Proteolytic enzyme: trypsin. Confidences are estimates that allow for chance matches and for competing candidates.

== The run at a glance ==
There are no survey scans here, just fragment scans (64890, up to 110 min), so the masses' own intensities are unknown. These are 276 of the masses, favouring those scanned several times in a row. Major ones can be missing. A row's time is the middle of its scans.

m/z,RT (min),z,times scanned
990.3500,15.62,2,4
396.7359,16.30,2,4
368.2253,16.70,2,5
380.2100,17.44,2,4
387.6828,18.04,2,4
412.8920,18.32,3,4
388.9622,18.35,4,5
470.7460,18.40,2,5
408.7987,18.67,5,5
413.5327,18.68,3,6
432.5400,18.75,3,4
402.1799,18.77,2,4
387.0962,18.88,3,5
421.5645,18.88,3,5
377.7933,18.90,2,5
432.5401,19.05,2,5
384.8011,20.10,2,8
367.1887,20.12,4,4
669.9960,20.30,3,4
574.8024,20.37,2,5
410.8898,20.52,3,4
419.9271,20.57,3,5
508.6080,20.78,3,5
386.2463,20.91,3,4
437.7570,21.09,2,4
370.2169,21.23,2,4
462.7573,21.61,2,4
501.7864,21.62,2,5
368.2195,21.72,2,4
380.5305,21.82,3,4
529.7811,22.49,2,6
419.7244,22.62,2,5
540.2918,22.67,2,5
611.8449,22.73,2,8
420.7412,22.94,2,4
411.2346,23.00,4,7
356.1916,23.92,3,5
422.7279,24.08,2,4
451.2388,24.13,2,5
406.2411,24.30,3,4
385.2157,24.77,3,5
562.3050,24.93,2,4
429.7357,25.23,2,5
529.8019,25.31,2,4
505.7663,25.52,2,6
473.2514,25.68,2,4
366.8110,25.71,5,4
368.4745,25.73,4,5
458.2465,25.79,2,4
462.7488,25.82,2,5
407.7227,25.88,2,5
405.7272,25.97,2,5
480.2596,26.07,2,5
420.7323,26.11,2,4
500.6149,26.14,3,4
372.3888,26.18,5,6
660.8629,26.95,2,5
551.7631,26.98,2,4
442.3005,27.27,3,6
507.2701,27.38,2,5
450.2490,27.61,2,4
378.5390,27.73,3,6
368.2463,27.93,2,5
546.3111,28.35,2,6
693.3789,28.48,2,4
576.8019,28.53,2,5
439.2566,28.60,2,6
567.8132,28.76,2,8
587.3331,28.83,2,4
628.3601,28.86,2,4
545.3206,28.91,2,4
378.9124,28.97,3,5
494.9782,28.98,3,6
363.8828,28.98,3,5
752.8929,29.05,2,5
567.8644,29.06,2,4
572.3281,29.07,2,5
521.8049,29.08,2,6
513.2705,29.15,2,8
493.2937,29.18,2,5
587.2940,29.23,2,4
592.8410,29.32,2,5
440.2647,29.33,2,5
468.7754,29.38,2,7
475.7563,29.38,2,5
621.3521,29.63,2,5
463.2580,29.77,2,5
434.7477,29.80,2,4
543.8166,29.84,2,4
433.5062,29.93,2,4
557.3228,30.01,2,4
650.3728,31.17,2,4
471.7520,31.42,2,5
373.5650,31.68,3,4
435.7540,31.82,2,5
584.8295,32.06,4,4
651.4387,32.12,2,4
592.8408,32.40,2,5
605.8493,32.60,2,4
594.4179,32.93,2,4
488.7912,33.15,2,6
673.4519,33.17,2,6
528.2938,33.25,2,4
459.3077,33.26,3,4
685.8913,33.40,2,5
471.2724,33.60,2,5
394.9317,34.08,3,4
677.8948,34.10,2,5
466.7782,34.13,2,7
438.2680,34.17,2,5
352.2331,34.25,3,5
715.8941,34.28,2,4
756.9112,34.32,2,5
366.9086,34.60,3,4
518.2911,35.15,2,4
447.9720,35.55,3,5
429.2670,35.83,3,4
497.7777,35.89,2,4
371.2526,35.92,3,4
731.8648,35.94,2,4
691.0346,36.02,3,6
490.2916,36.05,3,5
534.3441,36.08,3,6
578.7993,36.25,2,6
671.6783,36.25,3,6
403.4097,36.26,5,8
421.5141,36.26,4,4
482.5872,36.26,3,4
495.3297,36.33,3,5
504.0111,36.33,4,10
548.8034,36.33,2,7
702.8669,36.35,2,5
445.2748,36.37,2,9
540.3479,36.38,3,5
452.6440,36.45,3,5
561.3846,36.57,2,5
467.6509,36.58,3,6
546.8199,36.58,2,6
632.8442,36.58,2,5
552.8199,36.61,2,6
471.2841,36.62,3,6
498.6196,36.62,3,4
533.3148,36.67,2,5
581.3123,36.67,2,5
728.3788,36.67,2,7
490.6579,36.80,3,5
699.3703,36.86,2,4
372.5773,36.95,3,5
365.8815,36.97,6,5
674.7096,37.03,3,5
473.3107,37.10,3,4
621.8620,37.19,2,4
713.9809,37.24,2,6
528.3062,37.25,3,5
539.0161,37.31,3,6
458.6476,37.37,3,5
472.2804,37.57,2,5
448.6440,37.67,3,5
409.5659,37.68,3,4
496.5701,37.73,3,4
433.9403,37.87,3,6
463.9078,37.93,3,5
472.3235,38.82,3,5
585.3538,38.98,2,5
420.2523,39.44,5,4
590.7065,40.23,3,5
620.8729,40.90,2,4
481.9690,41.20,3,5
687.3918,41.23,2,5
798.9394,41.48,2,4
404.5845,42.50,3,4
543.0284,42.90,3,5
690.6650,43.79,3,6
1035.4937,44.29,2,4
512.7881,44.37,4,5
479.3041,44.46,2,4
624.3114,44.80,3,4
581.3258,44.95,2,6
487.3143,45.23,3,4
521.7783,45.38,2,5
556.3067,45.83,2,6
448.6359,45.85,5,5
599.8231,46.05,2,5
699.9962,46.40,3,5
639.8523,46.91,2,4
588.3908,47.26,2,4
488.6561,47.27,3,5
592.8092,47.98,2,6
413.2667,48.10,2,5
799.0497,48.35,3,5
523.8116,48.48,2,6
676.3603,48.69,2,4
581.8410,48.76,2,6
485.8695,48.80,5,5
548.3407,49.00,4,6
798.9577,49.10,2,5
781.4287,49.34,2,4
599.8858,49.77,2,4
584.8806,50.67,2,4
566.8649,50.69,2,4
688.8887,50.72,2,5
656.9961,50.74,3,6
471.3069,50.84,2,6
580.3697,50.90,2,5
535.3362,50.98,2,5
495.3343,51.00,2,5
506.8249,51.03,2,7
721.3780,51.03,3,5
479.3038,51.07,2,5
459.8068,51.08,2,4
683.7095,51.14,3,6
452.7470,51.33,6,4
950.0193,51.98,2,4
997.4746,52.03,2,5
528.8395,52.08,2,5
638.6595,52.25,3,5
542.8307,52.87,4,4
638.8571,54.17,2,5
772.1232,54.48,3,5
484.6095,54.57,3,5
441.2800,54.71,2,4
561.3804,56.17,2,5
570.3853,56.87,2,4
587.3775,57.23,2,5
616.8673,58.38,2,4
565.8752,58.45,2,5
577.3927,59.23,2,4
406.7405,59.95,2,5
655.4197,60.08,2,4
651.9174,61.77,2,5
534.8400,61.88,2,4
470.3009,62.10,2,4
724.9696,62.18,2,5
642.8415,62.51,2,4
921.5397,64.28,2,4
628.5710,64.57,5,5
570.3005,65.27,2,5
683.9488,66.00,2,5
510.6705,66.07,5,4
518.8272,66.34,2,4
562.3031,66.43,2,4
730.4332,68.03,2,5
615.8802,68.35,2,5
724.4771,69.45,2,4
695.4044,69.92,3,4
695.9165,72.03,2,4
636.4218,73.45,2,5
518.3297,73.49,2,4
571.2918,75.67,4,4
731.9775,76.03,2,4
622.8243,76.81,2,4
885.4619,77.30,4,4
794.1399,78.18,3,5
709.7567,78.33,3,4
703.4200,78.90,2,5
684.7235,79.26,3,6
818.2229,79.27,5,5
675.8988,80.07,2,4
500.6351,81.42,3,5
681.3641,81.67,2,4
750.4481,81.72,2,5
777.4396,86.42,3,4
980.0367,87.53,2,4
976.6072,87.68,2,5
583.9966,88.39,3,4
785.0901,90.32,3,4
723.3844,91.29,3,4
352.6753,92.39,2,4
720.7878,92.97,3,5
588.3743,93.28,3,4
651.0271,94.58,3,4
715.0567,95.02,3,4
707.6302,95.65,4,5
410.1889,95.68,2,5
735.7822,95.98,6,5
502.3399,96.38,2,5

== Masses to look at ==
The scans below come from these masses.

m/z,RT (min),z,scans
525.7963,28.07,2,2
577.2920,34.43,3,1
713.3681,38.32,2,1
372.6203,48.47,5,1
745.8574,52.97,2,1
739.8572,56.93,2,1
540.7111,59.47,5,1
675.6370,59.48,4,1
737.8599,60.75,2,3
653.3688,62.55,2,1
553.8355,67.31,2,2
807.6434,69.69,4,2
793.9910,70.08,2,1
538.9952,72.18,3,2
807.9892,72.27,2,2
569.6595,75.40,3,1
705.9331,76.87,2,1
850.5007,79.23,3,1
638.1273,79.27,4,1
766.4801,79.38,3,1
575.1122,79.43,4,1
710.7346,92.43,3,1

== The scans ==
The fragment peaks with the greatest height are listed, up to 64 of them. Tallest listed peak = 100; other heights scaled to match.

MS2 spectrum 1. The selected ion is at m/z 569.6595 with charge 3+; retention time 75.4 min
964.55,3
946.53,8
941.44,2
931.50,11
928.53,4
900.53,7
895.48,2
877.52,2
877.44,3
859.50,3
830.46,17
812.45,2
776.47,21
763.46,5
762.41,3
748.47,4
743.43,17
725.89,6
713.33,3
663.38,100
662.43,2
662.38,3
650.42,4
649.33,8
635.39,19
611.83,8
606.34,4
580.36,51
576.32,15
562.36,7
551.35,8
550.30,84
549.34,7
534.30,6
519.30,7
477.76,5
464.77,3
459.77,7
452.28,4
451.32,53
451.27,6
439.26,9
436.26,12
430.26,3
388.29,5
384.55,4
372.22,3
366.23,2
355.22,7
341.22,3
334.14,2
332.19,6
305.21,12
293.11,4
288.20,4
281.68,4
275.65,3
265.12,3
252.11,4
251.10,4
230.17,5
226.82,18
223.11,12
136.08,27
Call: (+304.21)-MNLLTSYEK(+304.21)
Confidence: confident, 99%
Fragment ions: 136.08 (Imm-Y); 223.11 (int. SY-28); 251.10 (int. SY); 265.12 (int. YE-28); 281.68 (y2-18^2); 293.11 (int. YE); 305.21 (intact tag); 372.22 (y3^2); 436.26 (b1); 451.32 (y1); 550.30 (b2); 580.36 (y2); 635.39 (a3); 663.38 (b3); 743.43 (y3); 748.47 (a4); 776.47 (b4); 812.45 (y4-18); 830.46 (y4); 859.50 (b5-18); 877.52 (b5); 931.50 (y5); 946.53 (b6-18); 964.55 (b6)

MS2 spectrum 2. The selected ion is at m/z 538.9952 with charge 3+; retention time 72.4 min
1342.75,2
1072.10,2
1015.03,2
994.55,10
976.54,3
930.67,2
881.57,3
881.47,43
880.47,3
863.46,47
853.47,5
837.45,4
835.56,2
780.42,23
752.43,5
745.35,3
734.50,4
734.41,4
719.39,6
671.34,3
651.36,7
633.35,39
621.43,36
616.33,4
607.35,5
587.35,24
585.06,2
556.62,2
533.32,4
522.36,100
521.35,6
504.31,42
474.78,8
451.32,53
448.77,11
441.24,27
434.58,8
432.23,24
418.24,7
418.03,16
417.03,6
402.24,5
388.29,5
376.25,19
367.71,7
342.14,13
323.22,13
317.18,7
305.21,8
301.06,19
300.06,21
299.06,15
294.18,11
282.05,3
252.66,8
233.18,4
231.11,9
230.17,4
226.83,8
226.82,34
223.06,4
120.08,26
Call: (+304.21)-AQT(+27.99)FTLVAK(+304.21)
Confidence: probable, 90%
Fragment ions: 120.08 (Imm-F); 305.21 (intact tag); 376.25 (b1); 451.32 (y1); 504.31 (b2); 522.36 (y2); 533.32 (parent-17^3); 616.33 (b3-17); 621.43 (y3); 633.35 (b3); 734.50 (y4); 752.43 (a4); 780.42 (b4); 835.56 (y5); 853.47 (a5); 863.46 (b5-18); 881.47 (b5); 976.54 (b6-18); 994.55 (b6)

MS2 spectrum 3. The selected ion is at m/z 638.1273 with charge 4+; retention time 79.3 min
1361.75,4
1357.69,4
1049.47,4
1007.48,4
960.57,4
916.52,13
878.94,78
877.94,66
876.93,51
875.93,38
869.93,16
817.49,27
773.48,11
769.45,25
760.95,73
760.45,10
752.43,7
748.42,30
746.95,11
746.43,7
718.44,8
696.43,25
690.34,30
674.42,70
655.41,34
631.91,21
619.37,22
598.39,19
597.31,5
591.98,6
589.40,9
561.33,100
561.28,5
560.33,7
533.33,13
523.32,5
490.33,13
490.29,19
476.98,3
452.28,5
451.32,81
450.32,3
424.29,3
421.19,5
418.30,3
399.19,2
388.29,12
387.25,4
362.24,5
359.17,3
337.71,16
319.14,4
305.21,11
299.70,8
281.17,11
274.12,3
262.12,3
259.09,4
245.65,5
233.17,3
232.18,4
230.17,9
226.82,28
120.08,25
Call: (+304.21)-GQALVGK(+304.21)EEIFNGFK(+304.21)
Confidence: confident, 99%
Fragment ions: 120.08 (Imm-F); 259.09 (int. EE); 262.12 (int. FN); 299.70 (y2^2); 305.21 (intact tag); 319.14 (int. FNG); 362.24 (b1); 451.32 (y1); 490.29 (b2); 490.33 (int. GK(+304.21)); 561.33 (b3); 589.40 (int. VGK(+304.21)); 598.39 (y2); 619.37 (int. GK(+304.21)E); 631.91 (b7^2); 655.41 (y3); 674.42 (b4); 696.43 (b8^2); 718.44 (int. VGK(+304.21)E); 748.42 (int. GK(+304.21)EE); 752.43 (y4-17); 760.95 (b9^2); 769.45 (y4); 773.48 (b5); 817.49 (b10^2); 916.52 (y5)

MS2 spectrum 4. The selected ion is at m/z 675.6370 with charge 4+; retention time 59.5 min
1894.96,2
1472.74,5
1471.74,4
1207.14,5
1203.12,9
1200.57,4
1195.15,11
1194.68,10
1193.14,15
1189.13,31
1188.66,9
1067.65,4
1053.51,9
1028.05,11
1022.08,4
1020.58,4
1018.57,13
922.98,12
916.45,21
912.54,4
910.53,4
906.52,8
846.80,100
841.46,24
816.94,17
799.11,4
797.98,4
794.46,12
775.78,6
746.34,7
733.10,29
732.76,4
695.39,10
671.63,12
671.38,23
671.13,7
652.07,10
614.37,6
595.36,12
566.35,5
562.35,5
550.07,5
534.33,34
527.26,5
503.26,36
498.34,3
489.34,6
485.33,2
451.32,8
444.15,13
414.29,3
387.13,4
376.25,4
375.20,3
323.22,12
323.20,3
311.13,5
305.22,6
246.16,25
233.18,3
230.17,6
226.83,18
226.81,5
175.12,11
Call: (+304.21)-ALRPLPDK(+304.21)FHGLQDQEAR
Confidence: confident, 99%
Fragment ions: 175.12 (y1); 246.16 (y2); 305.22 (intact tag); 323.22 (b3^2); 375.20 (y3); 376.25 (b1); 489.34 (b2); 503.26 (y4); 527.26 (y9^2); 534.33 (b7^2); 595.36 (b10^3); 614.37 (b11^3); 652.07 (b12^3); 671.13 (parent-18^4); 671.38 (parent-17^4); 671.63 (parent-17^4+i); 733.10 (b14^3); 746.34 (y6); 775.78 (b15^3); 816.94 (y11^2); 912.54 (b11-17^2); 916.45 (y8); 922.98 (y13^2); 1028.05 (y15^2); 1053.51 (y9); 1067.65 (b7); 1200.57 (y10)

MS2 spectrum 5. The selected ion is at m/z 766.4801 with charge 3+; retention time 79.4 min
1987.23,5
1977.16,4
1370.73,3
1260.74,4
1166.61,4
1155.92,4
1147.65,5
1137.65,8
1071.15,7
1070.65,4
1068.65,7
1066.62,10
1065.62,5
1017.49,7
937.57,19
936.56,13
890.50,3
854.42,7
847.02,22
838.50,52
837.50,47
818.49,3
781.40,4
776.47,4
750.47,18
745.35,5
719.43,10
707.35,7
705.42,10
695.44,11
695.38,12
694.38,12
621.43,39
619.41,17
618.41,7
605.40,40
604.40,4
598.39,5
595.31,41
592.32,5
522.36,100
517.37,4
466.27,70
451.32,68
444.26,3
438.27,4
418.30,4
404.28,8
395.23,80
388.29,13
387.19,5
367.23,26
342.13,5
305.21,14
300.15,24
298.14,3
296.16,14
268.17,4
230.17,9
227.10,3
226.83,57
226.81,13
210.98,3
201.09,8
Call: (+304.21)-VLSDVSLELK(+304.21)PGK(+304.21)
Confidence: confident, 99%
Fragment ions: 305.21 (intact tag); 404.28 (b1); 451.32 (y1); 517.37 (b2); 604.40 (b3); 605.40 (y3); 719.43 (b4); 818.49 (b5); 838.50 (b10-17^2); 847.02 (b10^2); 1147.65 (b8); 1260.74 (b9)
Probable second peptide in the scan: (+304.21)-GPFVANSQYTVVIPAK(+304.21), 3+, precursor 767.11. Ions: 522.36 (y2); 619.41 (y3); 705.42 (b4); 776.47 (b5); 890.50 (b6)

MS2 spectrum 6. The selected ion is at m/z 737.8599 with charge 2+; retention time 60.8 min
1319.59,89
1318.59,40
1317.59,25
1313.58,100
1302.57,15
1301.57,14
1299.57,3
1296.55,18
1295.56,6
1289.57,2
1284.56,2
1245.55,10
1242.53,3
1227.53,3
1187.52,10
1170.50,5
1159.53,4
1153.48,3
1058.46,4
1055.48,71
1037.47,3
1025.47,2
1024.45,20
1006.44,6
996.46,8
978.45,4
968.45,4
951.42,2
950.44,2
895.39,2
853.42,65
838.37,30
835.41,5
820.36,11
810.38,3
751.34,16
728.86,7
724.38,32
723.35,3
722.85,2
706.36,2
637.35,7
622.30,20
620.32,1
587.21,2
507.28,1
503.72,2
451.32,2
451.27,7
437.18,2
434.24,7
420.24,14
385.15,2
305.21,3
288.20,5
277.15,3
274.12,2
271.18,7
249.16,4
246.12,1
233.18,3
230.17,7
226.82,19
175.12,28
Call: (+304.21)-DSDESWYLR
Confidence: confident, 99%
Fragment ions: 175.12 (y1); 246.12 (int. SW-28); 249.16 (int. YL-28); 271.18 (y2-17); 274.12 (int. SW); 277.15 (int. YL); 288.20 (y2); 305.21 (intact tag); 420.24 (b1); 434.24 (y3-17); 437.18 (int. SWY); 451.27 (y3); 507.28 (b2); 620.32 (y4-17); 622.30 (b3); 637.35 (y4); 706.36 (y5-18); 723.35 (a4); 724.38 (y5); 728.86 (parent-18^2); 751.34 (b4); 810.38 (a5); 820.36 (b5-18); 835.41 (y6-18); 838.37 (b5); 853.42 (y6); 950.44 (y7-18); 951.42 (y7-17); 968.45 (y7); 996.46 (a6); 1006.44 (b6-18); 1024.45 (b6); 1037.47 (y8-18); 1055.48 (y8); 1159.53 (a7); 1187.52 (b7)

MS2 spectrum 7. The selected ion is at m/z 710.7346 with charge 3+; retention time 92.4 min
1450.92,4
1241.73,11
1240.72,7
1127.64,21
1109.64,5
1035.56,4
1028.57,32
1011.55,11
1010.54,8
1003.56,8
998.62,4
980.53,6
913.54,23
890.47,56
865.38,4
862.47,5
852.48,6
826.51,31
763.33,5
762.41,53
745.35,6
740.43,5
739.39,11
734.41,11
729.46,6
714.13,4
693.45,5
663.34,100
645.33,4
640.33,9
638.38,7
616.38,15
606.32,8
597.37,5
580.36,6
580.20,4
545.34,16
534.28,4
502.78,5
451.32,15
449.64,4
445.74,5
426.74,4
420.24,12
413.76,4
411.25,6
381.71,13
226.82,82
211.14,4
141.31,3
Call: (+304.21)-DWGVQIVDSPLAGLLSR
Confidence: confident, 99%
Fragment ions: 211.14 (int. PL); 413.76 (y8^2); 420.24 (b1); 545.34 (y5); 606.32 (b2); 616.38 (y6); 645.33 (b3-18); 663.34 (b3); 729.46 (y7); 734.41 (a4); 762.41 (b4); 826.51 (y8); 862.47 (a5); 890.47 (b5); 913.54 (y9); 1003.56 (b6); 1011.55 (y10-17); 1028.57 (y10); 1109.64 (y11-18); 1127.64 (y11); 1240.72 (y12); 1241.73 (y12+i)

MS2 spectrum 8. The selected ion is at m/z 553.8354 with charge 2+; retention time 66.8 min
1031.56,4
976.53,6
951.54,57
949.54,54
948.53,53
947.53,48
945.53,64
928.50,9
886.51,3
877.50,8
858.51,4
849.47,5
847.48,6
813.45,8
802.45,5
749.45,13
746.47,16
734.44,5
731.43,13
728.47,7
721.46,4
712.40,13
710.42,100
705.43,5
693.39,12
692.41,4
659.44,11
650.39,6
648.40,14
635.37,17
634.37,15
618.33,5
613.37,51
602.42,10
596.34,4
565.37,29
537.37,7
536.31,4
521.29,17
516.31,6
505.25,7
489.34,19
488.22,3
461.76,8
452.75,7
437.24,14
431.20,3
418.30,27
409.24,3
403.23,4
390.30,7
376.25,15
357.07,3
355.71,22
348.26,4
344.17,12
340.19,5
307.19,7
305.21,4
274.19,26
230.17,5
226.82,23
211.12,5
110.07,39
Call: (+304.21)-ALIGSWR
Confidence: probable, 90%
Fragment ions: 305.21 (intact tag); 344.17 (y2-17); 348.26 (a1); 376.25 (b1); 431.20 (y3-17); 488.22 (y4-17); 489.34 (b2); 505.25 (y4); 602.42 (b3); 618.33 (y5); 659.44 (b4); 728.47 (b5-18); 746.47 (b5)
Probable second peptide in the scan: (+304.21)-LFM(+15.99)THPPLEVR, 3+, precursor 553.98. Ions: 274.19 (y2); 403.23 (y3); 516.31 (y4); 565.37 (b2); 613.37 (y5); 710.42 (y6); 712.40 (b3); 813.45 (b4); 847.48 (y7)

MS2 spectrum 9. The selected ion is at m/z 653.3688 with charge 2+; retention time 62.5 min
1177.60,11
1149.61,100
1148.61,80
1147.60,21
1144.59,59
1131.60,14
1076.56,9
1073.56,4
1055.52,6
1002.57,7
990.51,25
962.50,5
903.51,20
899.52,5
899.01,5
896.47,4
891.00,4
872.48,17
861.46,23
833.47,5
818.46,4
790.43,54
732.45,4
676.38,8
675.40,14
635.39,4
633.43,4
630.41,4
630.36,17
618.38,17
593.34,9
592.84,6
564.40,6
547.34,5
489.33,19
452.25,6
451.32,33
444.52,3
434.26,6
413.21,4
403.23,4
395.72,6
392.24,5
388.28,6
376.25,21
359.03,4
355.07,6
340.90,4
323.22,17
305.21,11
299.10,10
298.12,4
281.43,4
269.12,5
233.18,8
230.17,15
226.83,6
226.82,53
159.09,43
Call: (+304.21)-ELENLVER
Confidence: likely, 75%
Fragment ions: 305.21 (intact tag); 403.23 (y3); 434.26 (b1); 547.34 (b2); 630.36 (y5); 676.38 (b3); 790.43 (b4); 872.48 (y7); 903.51 (b5); 1002.57 (b6)

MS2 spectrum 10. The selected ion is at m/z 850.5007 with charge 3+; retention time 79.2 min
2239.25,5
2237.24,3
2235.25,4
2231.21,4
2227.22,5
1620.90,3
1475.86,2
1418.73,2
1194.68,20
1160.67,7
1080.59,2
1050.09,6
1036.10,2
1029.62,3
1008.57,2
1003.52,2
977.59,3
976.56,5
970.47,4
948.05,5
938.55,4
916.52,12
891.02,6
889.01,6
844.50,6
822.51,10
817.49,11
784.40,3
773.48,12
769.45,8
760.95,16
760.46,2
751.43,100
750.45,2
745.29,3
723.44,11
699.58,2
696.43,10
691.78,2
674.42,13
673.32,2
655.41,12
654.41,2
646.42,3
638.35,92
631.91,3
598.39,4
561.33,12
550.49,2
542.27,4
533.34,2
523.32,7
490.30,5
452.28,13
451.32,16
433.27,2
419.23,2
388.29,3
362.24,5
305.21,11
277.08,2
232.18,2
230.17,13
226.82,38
The same neutral mass as scan 3, in a different charge state and at about the same time. The peaks in common include scan 3's b8^2, b9^2, b10^2, y1, y2, y3, y4 and y5.
Call: (+304.21)-GQALVGK(+304.21)EEIFNGFK(+304.21)
Confidence: confident, 99%
Fragment ions: 305.21 (intact tag); 362.24 (b1); 451.32 (y1); 490.30 (b2); 533.34 (a3); 561.33 (b3); 598.39 (y2); 631.91 (b7^2); 646.42 (a4); 655.41 (y3); 674.42 (b4); 696.43 (b8^2); 760.95 (b9^2); 769.45 (y4); 773.48 (b5); 817.49 (b10^2); 844.50 (parent-18^3); 889.01 (y10^2); 891.02 (b11^2); 916.52 (y5); 938.55 (y11^2); 948.05 (b12^2); 976.56 (b13^2); 1029.62 (y6); 1050.09 (b14^2)

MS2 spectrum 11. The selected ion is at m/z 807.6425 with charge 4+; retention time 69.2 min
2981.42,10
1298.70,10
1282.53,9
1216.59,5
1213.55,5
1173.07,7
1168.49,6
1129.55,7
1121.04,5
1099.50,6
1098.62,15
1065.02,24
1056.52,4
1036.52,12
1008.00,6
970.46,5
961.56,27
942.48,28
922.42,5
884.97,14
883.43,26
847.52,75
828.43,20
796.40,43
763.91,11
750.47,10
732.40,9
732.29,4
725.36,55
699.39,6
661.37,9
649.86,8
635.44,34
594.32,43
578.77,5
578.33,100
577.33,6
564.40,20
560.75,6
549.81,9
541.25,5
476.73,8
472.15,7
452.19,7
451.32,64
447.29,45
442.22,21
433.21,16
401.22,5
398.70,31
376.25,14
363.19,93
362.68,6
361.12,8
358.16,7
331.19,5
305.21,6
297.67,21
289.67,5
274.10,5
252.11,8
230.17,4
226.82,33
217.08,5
Call: (+304.21)-AAM(+15.99)MASSEGGMDIEEVAEHNPDAIK(+304.21)
Confidence: possible, 60%
Could also be: (+304.21)-AAMM(+15.99)ASSEGGMDIEEVAEHNPDAIK(+304.21) (possible, 40%)
The fragments leave the site open.
Fragment ions (first sequence): 217.08 (int. SE); 252.11 (int. HN); 274.10 (int. SEG); 305.21 (intact tag); 358.16 (int. DIE); 361.12 (int. GGMD); 376.25 (b1); 447.29 (b2); 451.32 (y1); 452.19 (int. AEHN); 549.81 (y7^2); 564.40 (y2); 594.32 (b3); 635.44 (y3); 649.86 (y9^2); 661.37 (b4-64); 699.39 (y10^2); 725.36 (b4); 732.40 (b5-64); 750.47 (y4); 763.91 (y11^2); 796.40 (b5); 828.43 (y12^2); 847.52 (y5); 883.43 (b6); 884.97 (y13^2); 942.48 (y14^2); 961.56 (y6); 970.46 (b7); 1008.00 (y15^2); 1036.52 (y16^2); 1056.52 (y17-17^2); 1065.02 (y17^2); 1098.62 (y7); 1099.50 (b8); 1121.04 (y18-17^2); 1129.55 (y18^2); 1173.07 (y19^2); 1213.55 (b10); 1216.59 (y20^2); 1298.70 (y9)

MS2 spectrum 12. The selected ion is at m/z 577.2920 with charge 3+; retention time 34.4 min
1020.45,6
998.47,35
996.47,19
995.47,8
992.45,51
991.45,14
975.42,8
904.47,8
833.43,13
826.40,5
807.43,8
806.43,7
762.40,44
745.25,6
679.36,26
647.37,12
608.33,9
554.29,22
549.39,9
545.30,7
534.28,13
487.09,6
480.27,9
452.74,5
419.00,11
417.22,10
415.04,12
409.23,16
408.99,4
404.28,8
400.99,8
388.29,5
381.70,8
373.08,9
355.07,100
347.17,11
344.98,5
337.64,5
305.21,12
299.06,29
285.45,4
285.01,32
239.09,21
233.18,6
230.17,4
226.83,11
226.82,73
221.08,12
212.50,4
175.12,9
Call: (+304.21)-VGDADAAM(+15.99)AQAPHR
Confidence: confident, 99%
Fragment ions: 175.12 (y1); 305.21 (intact tag); 404.28 (b1); 409.23 (y3); 480.27 (y4); 608.33 (y5); 647.37 (b4); 679.36 (y6); 762.40 (b5); 826.40 (y7); 833.43 (b6); 904.47 (b7)

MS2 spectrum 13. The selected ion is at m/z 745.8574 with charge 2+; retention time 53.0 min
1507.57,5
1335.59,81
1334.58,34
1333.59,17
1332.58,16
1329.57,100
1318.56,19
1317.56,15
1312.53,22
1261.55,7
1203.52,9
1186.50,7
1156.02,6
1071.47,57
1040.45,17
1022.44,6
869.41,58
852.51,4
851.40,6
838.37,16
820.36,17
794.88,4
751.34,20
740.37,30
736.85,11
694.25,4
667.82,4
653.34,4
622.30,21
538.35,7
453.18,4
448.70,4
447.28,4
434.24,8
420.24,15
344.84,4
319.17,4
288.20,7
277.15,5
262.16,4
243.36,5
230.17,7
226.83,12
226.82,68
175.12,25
Against scan 6, the neutral mass is about 15.99 Da heavier. The peaks in common include scan 6's b1, b3, b4, b5, y1 and y2. Moved by the same mass: scan 6's b6 to 1040.45, b7 to 1203.52, y4 to 653.34, y5 to 740.37, y6 to 869.41.
Call: (+304.21)-DSDESW(+15.99)YLR
Confidence: probable, 90%
Fragment ions: 175.12 (y1); 277.15 (int. YL); 288.20 (y2); 420.24 (b1); 434.24 (y3-17); 453.18 (int. SW(+15.99)Y); 622.30 (b3); 653.34 (y4); 736.85 (parent-18^2); 740.37 (y5); 751.34 (b4); 820.36 (b5-18); 838.37 (b5); 851.40 (y6-18); 869.41 (y6); 1022.44 (b6-18); 1040.45 (b6); 1071.47 (y8); 1203.52 (b7)

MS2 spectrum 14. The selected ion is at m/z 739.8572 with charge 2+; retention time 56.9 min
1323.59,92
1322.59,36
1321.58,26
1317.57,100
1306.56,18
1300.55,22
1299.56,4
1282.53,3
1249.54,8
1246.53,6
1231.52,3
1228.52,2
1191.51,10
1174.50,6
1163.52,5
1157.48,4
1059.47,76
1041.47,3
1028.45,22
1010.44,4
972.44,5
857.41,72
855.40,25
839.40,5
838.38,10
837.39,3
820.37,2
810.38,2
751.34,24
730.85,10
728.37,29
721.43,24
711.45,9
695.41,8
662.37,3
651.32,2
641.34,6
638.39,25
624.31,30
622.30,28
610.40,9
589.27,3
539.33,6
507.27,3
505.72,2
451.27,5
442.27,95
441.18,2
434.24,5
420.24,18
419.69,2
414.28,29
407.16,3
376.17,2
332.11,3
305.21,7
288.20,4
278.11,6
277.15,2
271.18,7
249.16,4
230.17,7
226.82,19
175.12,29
Against scan 6, this peptide measures about 3.99 Da heavier. Recurring here: that scan's b1, b2, b3, b4, b5, y1, y2 and y3. Moved by the same mass: scan 6's b6 to 1028.45, b7 to 1191.51, y4 to 641.34, y5 to 728.37, y6 to 857.41.
Call: (+304.21)-DSDESW(+3.99)YLR
Confidence: probable, 90%
Fragment ions: 175.12 (y1); 271.18 (y2-17); 288.20 (y2); 305.21 (intact tag); 332.11 (int. SDE); 407.16 (int. ESW(+3.99)); 420.24 (b1); 434.24 (y3-17); 441.18 (int. SW(+3.99)Y); 451.27 (y3); 507.27 (b2); 622.30 (b3); 624.31 (y4-17); 641.34 (y4); 728.37 (y5); 730.85 (parent-18^2); 751.34 (b4); 810.38 (a5); 820.37 (b5-18); 838.38 (b5); 839.40 (y6-18); 857.41 (y6); 972.44 (y7); 1010.44 (b6-18); 1028.45 (b6); 1041.47 (y8-18); 1059.47 (y8); 1163.52 (a7); 1191.51 (b7)

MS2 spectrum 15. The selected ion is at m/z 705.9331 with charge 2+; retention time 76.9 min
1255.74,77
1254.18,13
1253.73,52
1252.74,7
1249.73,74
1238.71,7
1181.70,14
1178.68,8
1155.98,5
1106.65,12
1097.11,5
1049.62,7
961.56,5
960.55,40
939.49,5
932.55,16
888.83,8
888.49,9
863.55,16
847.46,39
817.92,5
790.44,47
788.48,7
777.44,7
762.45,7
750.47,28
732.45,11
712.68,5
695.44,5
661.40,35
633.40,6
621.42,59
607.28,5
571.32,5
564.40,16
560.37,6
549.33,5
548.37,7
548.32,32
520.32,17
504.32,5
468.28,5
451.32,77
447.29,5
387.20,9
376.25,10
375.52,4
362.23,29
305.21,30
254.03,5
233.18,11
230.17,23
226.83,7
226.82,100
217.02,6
Call: (+304.21)-GWLEGIK(+304.21)
Confidence: confident, 99%
Fragment ions: 305.21 (intact tag); 362.23 (b1); 451.32 (y1); 520.32 (a2); 548.32 (b2); 564.40 (y2); 621.42 (y3); 633.40 (a3); 661.40 (b3); 732.45 (y4-18); 750.47 (y4); 762.45 (a4); 790.44 (b4); 847.46 (b5); 863.55 (y5); 932.55 (a6); 960.55 (b6); 1049.62 (y6)

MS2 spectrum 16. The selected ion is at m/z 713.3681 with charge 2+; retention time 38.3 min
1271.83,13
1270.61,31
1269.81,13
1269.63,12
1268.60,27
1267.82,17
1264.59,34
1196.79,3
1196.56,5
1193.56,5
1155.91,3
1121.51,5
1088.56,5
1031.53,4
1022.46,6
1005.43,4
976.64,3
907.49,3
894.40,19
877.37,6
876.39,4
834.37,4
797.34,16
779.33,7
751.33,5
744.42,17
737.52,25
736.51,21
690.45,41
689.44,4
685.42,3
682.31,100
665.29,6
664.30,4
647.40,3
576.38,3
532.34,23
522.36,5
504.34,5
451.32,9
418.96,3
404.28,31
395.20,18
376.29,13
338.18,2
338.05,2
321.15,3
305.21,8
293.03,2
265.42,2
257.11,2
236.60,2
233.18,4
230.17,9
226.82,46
Call: (+304.21)-VQPN(+0.98)GTEGYR
Confidence: confident, 99%
Fragment ions: 305.21 (intact tag); 321.15 (y2-17); 338.18 (y2); 376.29 (a1); 395.20 (y3); 404.28 (b1); 504.34 (a2); 532.34 (b2); 664.30 (y6-18); 665.29 (y6-17); 682.31 (y6); 744.42 (b4); 779.33 (y7-18); 797.34 (y7); 876.39 (y8-18); 877.37 (y8-17); 894.40 (y8); 1005.43 (y9-17); 1022.46 (y9); 1031.53 (b7); 1088.56 (b8)

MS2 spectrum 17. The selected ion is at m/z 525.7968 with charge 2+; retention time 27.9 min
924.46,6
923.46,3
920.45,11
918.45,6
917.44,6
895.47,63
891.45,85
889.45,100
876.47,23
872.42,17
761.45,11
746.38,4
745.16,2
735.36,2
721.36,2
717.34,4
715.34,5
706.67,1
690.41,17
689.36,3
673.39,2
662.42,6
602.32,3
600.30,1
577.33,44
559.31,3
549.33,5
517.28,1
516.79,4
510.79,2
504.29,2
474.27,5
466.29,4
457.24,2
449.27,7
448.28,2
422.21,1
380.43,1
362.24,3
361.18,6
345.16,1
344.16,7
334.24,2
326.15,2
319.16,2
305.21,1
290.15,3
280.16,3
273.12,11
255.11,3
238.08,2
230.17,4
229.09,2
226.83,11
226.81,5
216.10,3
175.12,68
Call: (+304.21)-GSQIADR
Confidence: confident, 99%
Fragment ions: 175.12 (y1); 273.12 (y2-17); 290.15 (y2); 305.21 (intact tag); 334.24 (a1); 344.16 (y3-17); 361.18 (y3); 362.24 (b1); 449.27 (b2); 457.24 (y4-17); 474.27 (y4); 516.79 (parent-18^2); 517.28 (parent-17^2); 549.33 (a3); 559.31 (b3-18); 577.33 (b3); 602.32 (y5); 662.42 (a4); 673.39 (b4-17); 689.36 (y6); 690.41 (b4); 761.45 (b5); 876.47 (b6)

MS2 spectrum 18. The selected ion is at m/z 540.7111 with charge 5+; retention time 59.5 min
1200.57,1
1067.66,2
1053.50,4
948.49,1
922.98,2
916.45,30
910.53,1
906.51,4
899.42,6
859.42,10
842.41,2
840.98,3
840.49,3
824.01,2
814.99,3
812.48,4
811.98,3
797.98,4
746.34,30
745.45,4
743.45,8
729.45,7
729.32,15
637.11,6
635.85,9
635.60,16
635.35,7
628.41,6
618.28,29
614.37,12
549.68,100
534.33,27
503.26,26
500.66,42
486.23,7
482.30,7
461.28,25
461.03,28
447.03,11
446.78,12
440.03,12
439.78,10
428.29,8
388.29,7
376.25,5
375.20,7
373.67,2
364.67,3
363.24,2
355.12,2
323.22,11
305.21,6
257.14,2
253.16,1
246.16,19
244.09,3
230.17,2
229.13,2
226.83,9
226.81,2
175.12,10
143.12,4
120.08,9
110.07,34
Same neutral mass as scan 4, in a different charge state and at about the same time. Shared peaks include that scan's y2, y3, y4, y6, y8, y9, y10 and y13^2.
Call: (+304.21)-ALRPLPDK(+304.21)FHGLQDQEAR
Confidence: confident, 99%
Fragment ions: 110.07 (Imm-H); 120.08 (Imm-F); 175.12 (y1); 229.13 (y2-17); 244.09 (int. QD); 246.16 (y2); 305.21 (intact tag); 323.22 (b3^2); 363.24 (b4-17^2); 364.67 (y6-18^2); 373.67 (y6^2); 375.20 (y3); 376.25 (b1); 428.29 (b5^2); 486.23 (y4-17); 500.66 (b8^3); 503.26 (y4); 534.33 (b7^2); 549.68 (b9^3); 614.37 (b11^3); 618.28 (y5); 628.41 (b3-17); 729.32 (y6-17); 746.34 (y6); 824.01 (b9^2); 859.42 (y7); 899.42 (y8-17); 916.45 (y8); 922.98 (y13^2); 1053.50 (y9); 1067.66 (b7); 1200.57 (y10)

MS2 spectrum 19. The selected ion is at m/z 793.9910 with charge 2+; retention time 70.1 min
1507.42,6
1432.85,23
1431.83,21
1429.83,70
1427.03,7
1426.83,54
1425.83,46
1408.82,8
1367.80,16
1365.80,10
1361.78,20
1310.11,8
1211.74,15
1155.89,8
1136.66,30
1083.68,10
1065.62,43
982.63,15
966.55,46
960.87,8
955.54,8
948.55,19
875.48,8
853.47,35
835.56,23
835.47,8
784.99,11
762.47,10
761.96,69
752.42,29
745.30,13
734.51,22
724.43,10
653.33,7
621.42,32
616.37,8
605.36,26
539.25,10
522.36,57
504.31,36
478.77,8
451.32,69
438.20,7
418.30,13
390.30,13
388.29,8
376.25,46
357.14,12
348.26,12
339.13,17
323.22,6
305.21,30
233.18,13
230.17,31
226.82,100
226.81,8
Relative to scan 2, the neutral mass is about 28.00 Da lighter. Shared peaks include that scan's b1, b2, y1, y2, y3, y4 and y5. Moved by the same mass: that scan's b3 to 605.36, b4 to 752.42, b5 to 853.47, b6 to 966.55.
Call: (+304.21)-AQTFTLVAK(+304.21)
Confidence: confident, 99%
Fragment ions: 305.21 (intact tag); 348.26 (a1); 376.25 (b1); 451.32 (y1); 504.31 (b2); 522.36 (y2); 605.36 (b3); 621.42 (y3); 724.43 (a4); 734.51 (y4); 752.42 (b4); 784.99 (parent-18^2); 835.47 (b5-18); 835.56 (y5); 853.47 (b5); 948.55 (b6-18); 966.55 (b6); 982.63 (y6); 1065.62 (b7); 1083.68 (y7); 1136.66 (b8); 1211.74 (y8)

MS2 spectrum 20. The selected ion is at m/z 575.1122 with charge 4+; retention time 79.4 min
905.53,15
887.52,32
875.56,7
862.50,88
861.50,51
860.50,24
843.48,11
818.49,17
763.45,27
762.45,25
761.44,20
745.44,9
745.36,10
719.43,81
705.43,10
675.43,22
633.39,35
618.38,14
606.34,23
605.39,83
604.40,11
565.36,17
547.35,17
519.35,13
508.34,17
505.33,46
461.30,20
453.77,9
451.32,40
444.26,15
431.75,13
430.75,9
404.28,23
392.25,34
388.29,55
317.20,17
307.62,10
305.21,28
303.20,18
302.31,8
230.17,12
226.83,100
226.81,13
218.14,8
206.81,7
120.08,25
Same neutral mass as scan 5, at another charge and at about the same time. Shared peaks include that scan's b1, b3, b4, b5, y1 and y3.
Call: (+304.21)-VLSDVSLELK(+304.21)PGK(+304.21)
Confidence: confident, 99%
Fragment ions: 303.20 (y3^2); 305.21 (intact tag); 404.28 (b1); 451.32 (y1); 508.34 (y2); 519.35 (y4^2); 604.40 (b3); 605.39 (y3); 675.43 (int. ELK(+304.21)); 719.43 (b4); 818.49 (b5); 887.52 (b6-18); 905.53 (b6)
Probable second peptide in the scan: (+304.21)-SIQQVPFITLNR, 3+, precursor 574.01. Ions: 505.33 (b2); 633.39 (b3); 761.44 (b4); 763.45 (y6); 860.50 (y7)

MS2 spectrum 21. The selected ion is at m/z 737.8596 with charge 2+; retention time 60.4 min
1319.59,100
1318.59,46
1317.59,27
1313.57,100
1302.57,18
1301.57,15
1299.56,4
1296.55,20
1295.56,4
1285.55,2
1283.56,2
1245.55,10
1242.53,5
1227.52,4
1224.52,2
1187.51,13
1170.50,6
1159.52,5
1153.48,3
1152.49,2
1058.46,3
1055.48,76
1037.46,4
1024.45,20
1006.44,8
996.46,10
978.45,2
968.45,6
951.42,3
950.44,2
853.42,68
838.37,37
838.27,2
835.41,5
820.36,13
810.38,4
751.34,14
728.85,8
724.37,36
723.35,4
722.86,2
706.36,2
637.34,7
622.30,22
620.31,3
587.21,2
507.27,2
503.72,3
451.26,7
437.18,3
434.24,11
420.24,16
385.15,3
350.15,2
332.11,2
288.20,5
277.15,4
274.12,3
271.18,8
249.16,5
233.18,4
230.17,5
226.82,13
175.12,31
Same precursor as scan 6 and at about the same time. Recurring here: scan 6's y1, y2, y3, y4, y5, y6, y7 and y8.
Call: (+304.21)-DSDESWYLR
Confidence: confident, 99%
Fragment ions: 175.12 (y1); 249.16 (int. YL-28); 271.18 (y2-17); 274.12 (int. SW); 277.15 (int. YL); 288.20 (y2); 332.11 (int. SDE); 350.15 (int. WY); 420.24 (b1); 434.24 (y3-17); 437.18 (int. SWY); 451.26 (y3); 507.27 (b2); 620.31 (y4-17); 622.30 (b3); 637.34 (y4); 706.36 (y5-18); 723.35 (a4); 724.37 (y5); 728.85 (parent-18^2); 751.34 (b4); 810.38 (a5); 820.36 (b5-18); 835.41 (y6-18); 838.37 (b5); 853.42 (y6); 950.44 (y7-18); 951.42 (y7-17); 968.45 (y7); 996.46 (a6); 1006.44 (b6-18); 1024.45 (b6); 1037.46 (y8-18); 1055.48 (y8); 1159.52 (a7); 1187.51 (b7)

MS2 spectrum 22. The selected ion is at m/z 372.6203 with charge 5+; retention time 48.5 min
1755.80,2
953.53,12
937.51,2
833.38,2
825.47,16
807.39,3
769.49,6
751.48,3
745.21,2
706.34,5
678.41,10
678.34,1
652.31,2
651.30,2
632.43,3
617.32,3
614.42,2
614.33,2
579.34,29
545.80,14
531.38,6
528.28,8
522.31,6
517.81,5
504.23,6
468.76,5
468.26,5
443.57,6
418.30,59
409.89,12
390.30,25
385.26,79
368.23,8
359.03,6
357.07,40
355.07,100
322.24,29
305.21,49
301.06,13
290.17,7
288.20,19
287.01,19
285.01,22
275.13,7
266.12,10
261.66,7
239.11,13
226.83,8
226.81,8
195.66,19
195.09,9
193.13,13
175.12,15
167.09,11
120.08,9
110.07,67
Call: (+304.21)-ILTHHQFVGHPLR
Confidence: confident, 99%
Fragment ions: 110.07 (Imm-H); 120.08 (Imm-F); 167.09 (int. GH-28); 175.12 (y1); 193.13 (y3^2); 195.09 (int. GH); 239.11 (int. TH); 261.66 (y4^2); 266.12 (int. HQ); 275.13 (int. HH); 288.20 (y2); 290.17 (y5^2); 305.21 (intact tag); 368.23 (y3-17); 385.26 (y3); 390.30 (a1); 409.89 (y10^3); 418.30 (b1); 443.57 (y11^3); 468.76 (y8-17^2); 504.23 (int. THHQ); 517.81 (b6^2); 522.31 (y4); 531.38 (b2); 545.80 (y9^2); 579.34 (y5); 614.33 (y10^2); 614.42 (b3-18); 632.43 (b3); 678.41 (y6); 751.48 (b4-18); 769.49 (b4); 825.47 (y7); 953.53 (y8)

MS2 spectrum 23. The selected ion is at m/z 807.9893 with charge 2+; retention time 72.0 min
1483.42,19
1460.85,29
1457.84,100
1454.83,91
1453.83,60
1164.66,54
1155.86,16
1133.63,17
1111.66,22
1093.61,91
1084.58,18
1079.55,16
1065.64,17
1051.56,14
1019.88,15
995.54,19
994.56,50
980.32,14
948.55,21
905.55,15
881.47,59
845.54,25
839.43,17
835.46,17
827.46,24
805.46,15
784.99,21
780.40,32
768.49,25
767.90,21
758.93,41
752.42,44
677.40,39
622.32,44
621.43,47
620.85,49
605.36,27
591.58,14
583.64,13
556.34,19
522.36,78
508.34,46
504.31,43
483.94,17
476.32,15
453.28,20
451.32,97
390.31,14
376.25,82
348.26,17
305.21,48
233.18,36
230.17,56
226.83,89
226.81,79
Same neutral mass as scan 2, at another charge and at about the same time. A modification may sit on another residue here, which would move the fragments between the two sites. The peaks in common include that scan's b1, b2, b5, b6, y1, y2 and y3.
Call: (+304.21)-AQTFT(+27.99)LVAK(+304.21)
Confidence: probable, 90%
Fragment ions: 305.21 (intact tag); 348.26 (a1); 376.25 (b1); 451.32 (y1); 476.32 (a2); 504.31 (b2); 522.36 (y2); 556.34 (y7^2); 605.36 (b3); 621.43 (y3); 752.42 (b4); 845.54 (y5-18); 881.47 (b5); 994.56 (b6); 1093.61 (b7); 1111.66 (y7); 1164.66 (b8)

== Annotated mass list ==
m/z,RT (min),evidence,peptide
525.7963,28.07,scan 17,(+304.21)-GSQIADR
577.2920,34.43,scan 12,(+304.21)-VGDADAAM(+15.99)AQAPHR
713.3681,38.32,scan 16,(+304.21)-VQPN(+0.98)GTEGYR
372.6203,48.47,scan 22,(+304.21)-ILTHHQFVGHPLR
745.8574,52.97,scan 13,(+304.21)-DSDESW(+15.99)YLR
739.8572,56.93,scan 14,(+304.21)-DSDESW(+3.99)YLR
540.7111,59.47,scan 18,(+304.21)-ALRPLPDK(+304.21)FHGLQDQEAR
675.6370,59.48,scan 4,(+304.21)-ALRPLPDK(+304.21)FHGLQDQEAR
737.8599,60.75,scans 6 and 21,(+304.21)-DSDESWYLR
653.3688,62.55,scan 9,(+304.21)-ELENLVER (uncertain)
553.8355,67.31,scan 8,(+304.21)-ALIGSWR
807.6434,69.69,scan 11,(+304.21)-AAM(+15.99)MASSEGGMDIEEVAEHNPDAIK(+304.21) (site uncertain)
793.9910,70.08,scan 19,(+304.21)-AQTFTLVAK(+304.21)
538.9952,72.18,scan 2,(+304.21)-AQT(+27.99)FTLVAK(+304.21)
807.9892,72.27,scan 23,(+304.21)-AQTFT(+27.99)LVAK(+304.21)
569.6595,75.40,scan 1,(+304.21)-MNLLTSYEK(+304.21)
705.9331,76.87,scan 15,(+304.21)-GWLEGIK(+304.21)
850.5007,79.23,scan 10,(+304.21)-GQALVGK(+304.21)EEIFNGFK(+304.21)
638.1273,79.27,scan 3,(+304.21)-GQALVGK(+304.21)EEIFNGFK(+304.21)
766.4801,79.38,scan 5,(+304.21)-VLSDVSLELK(+304.21)PGK(+304.21)
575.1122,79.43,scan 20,(+304.21)-VLSDVSLELK(+304.21)PGK(+304.21)
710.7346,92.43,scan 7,(+304.21)-DWGVQIVDSPLAGLLSR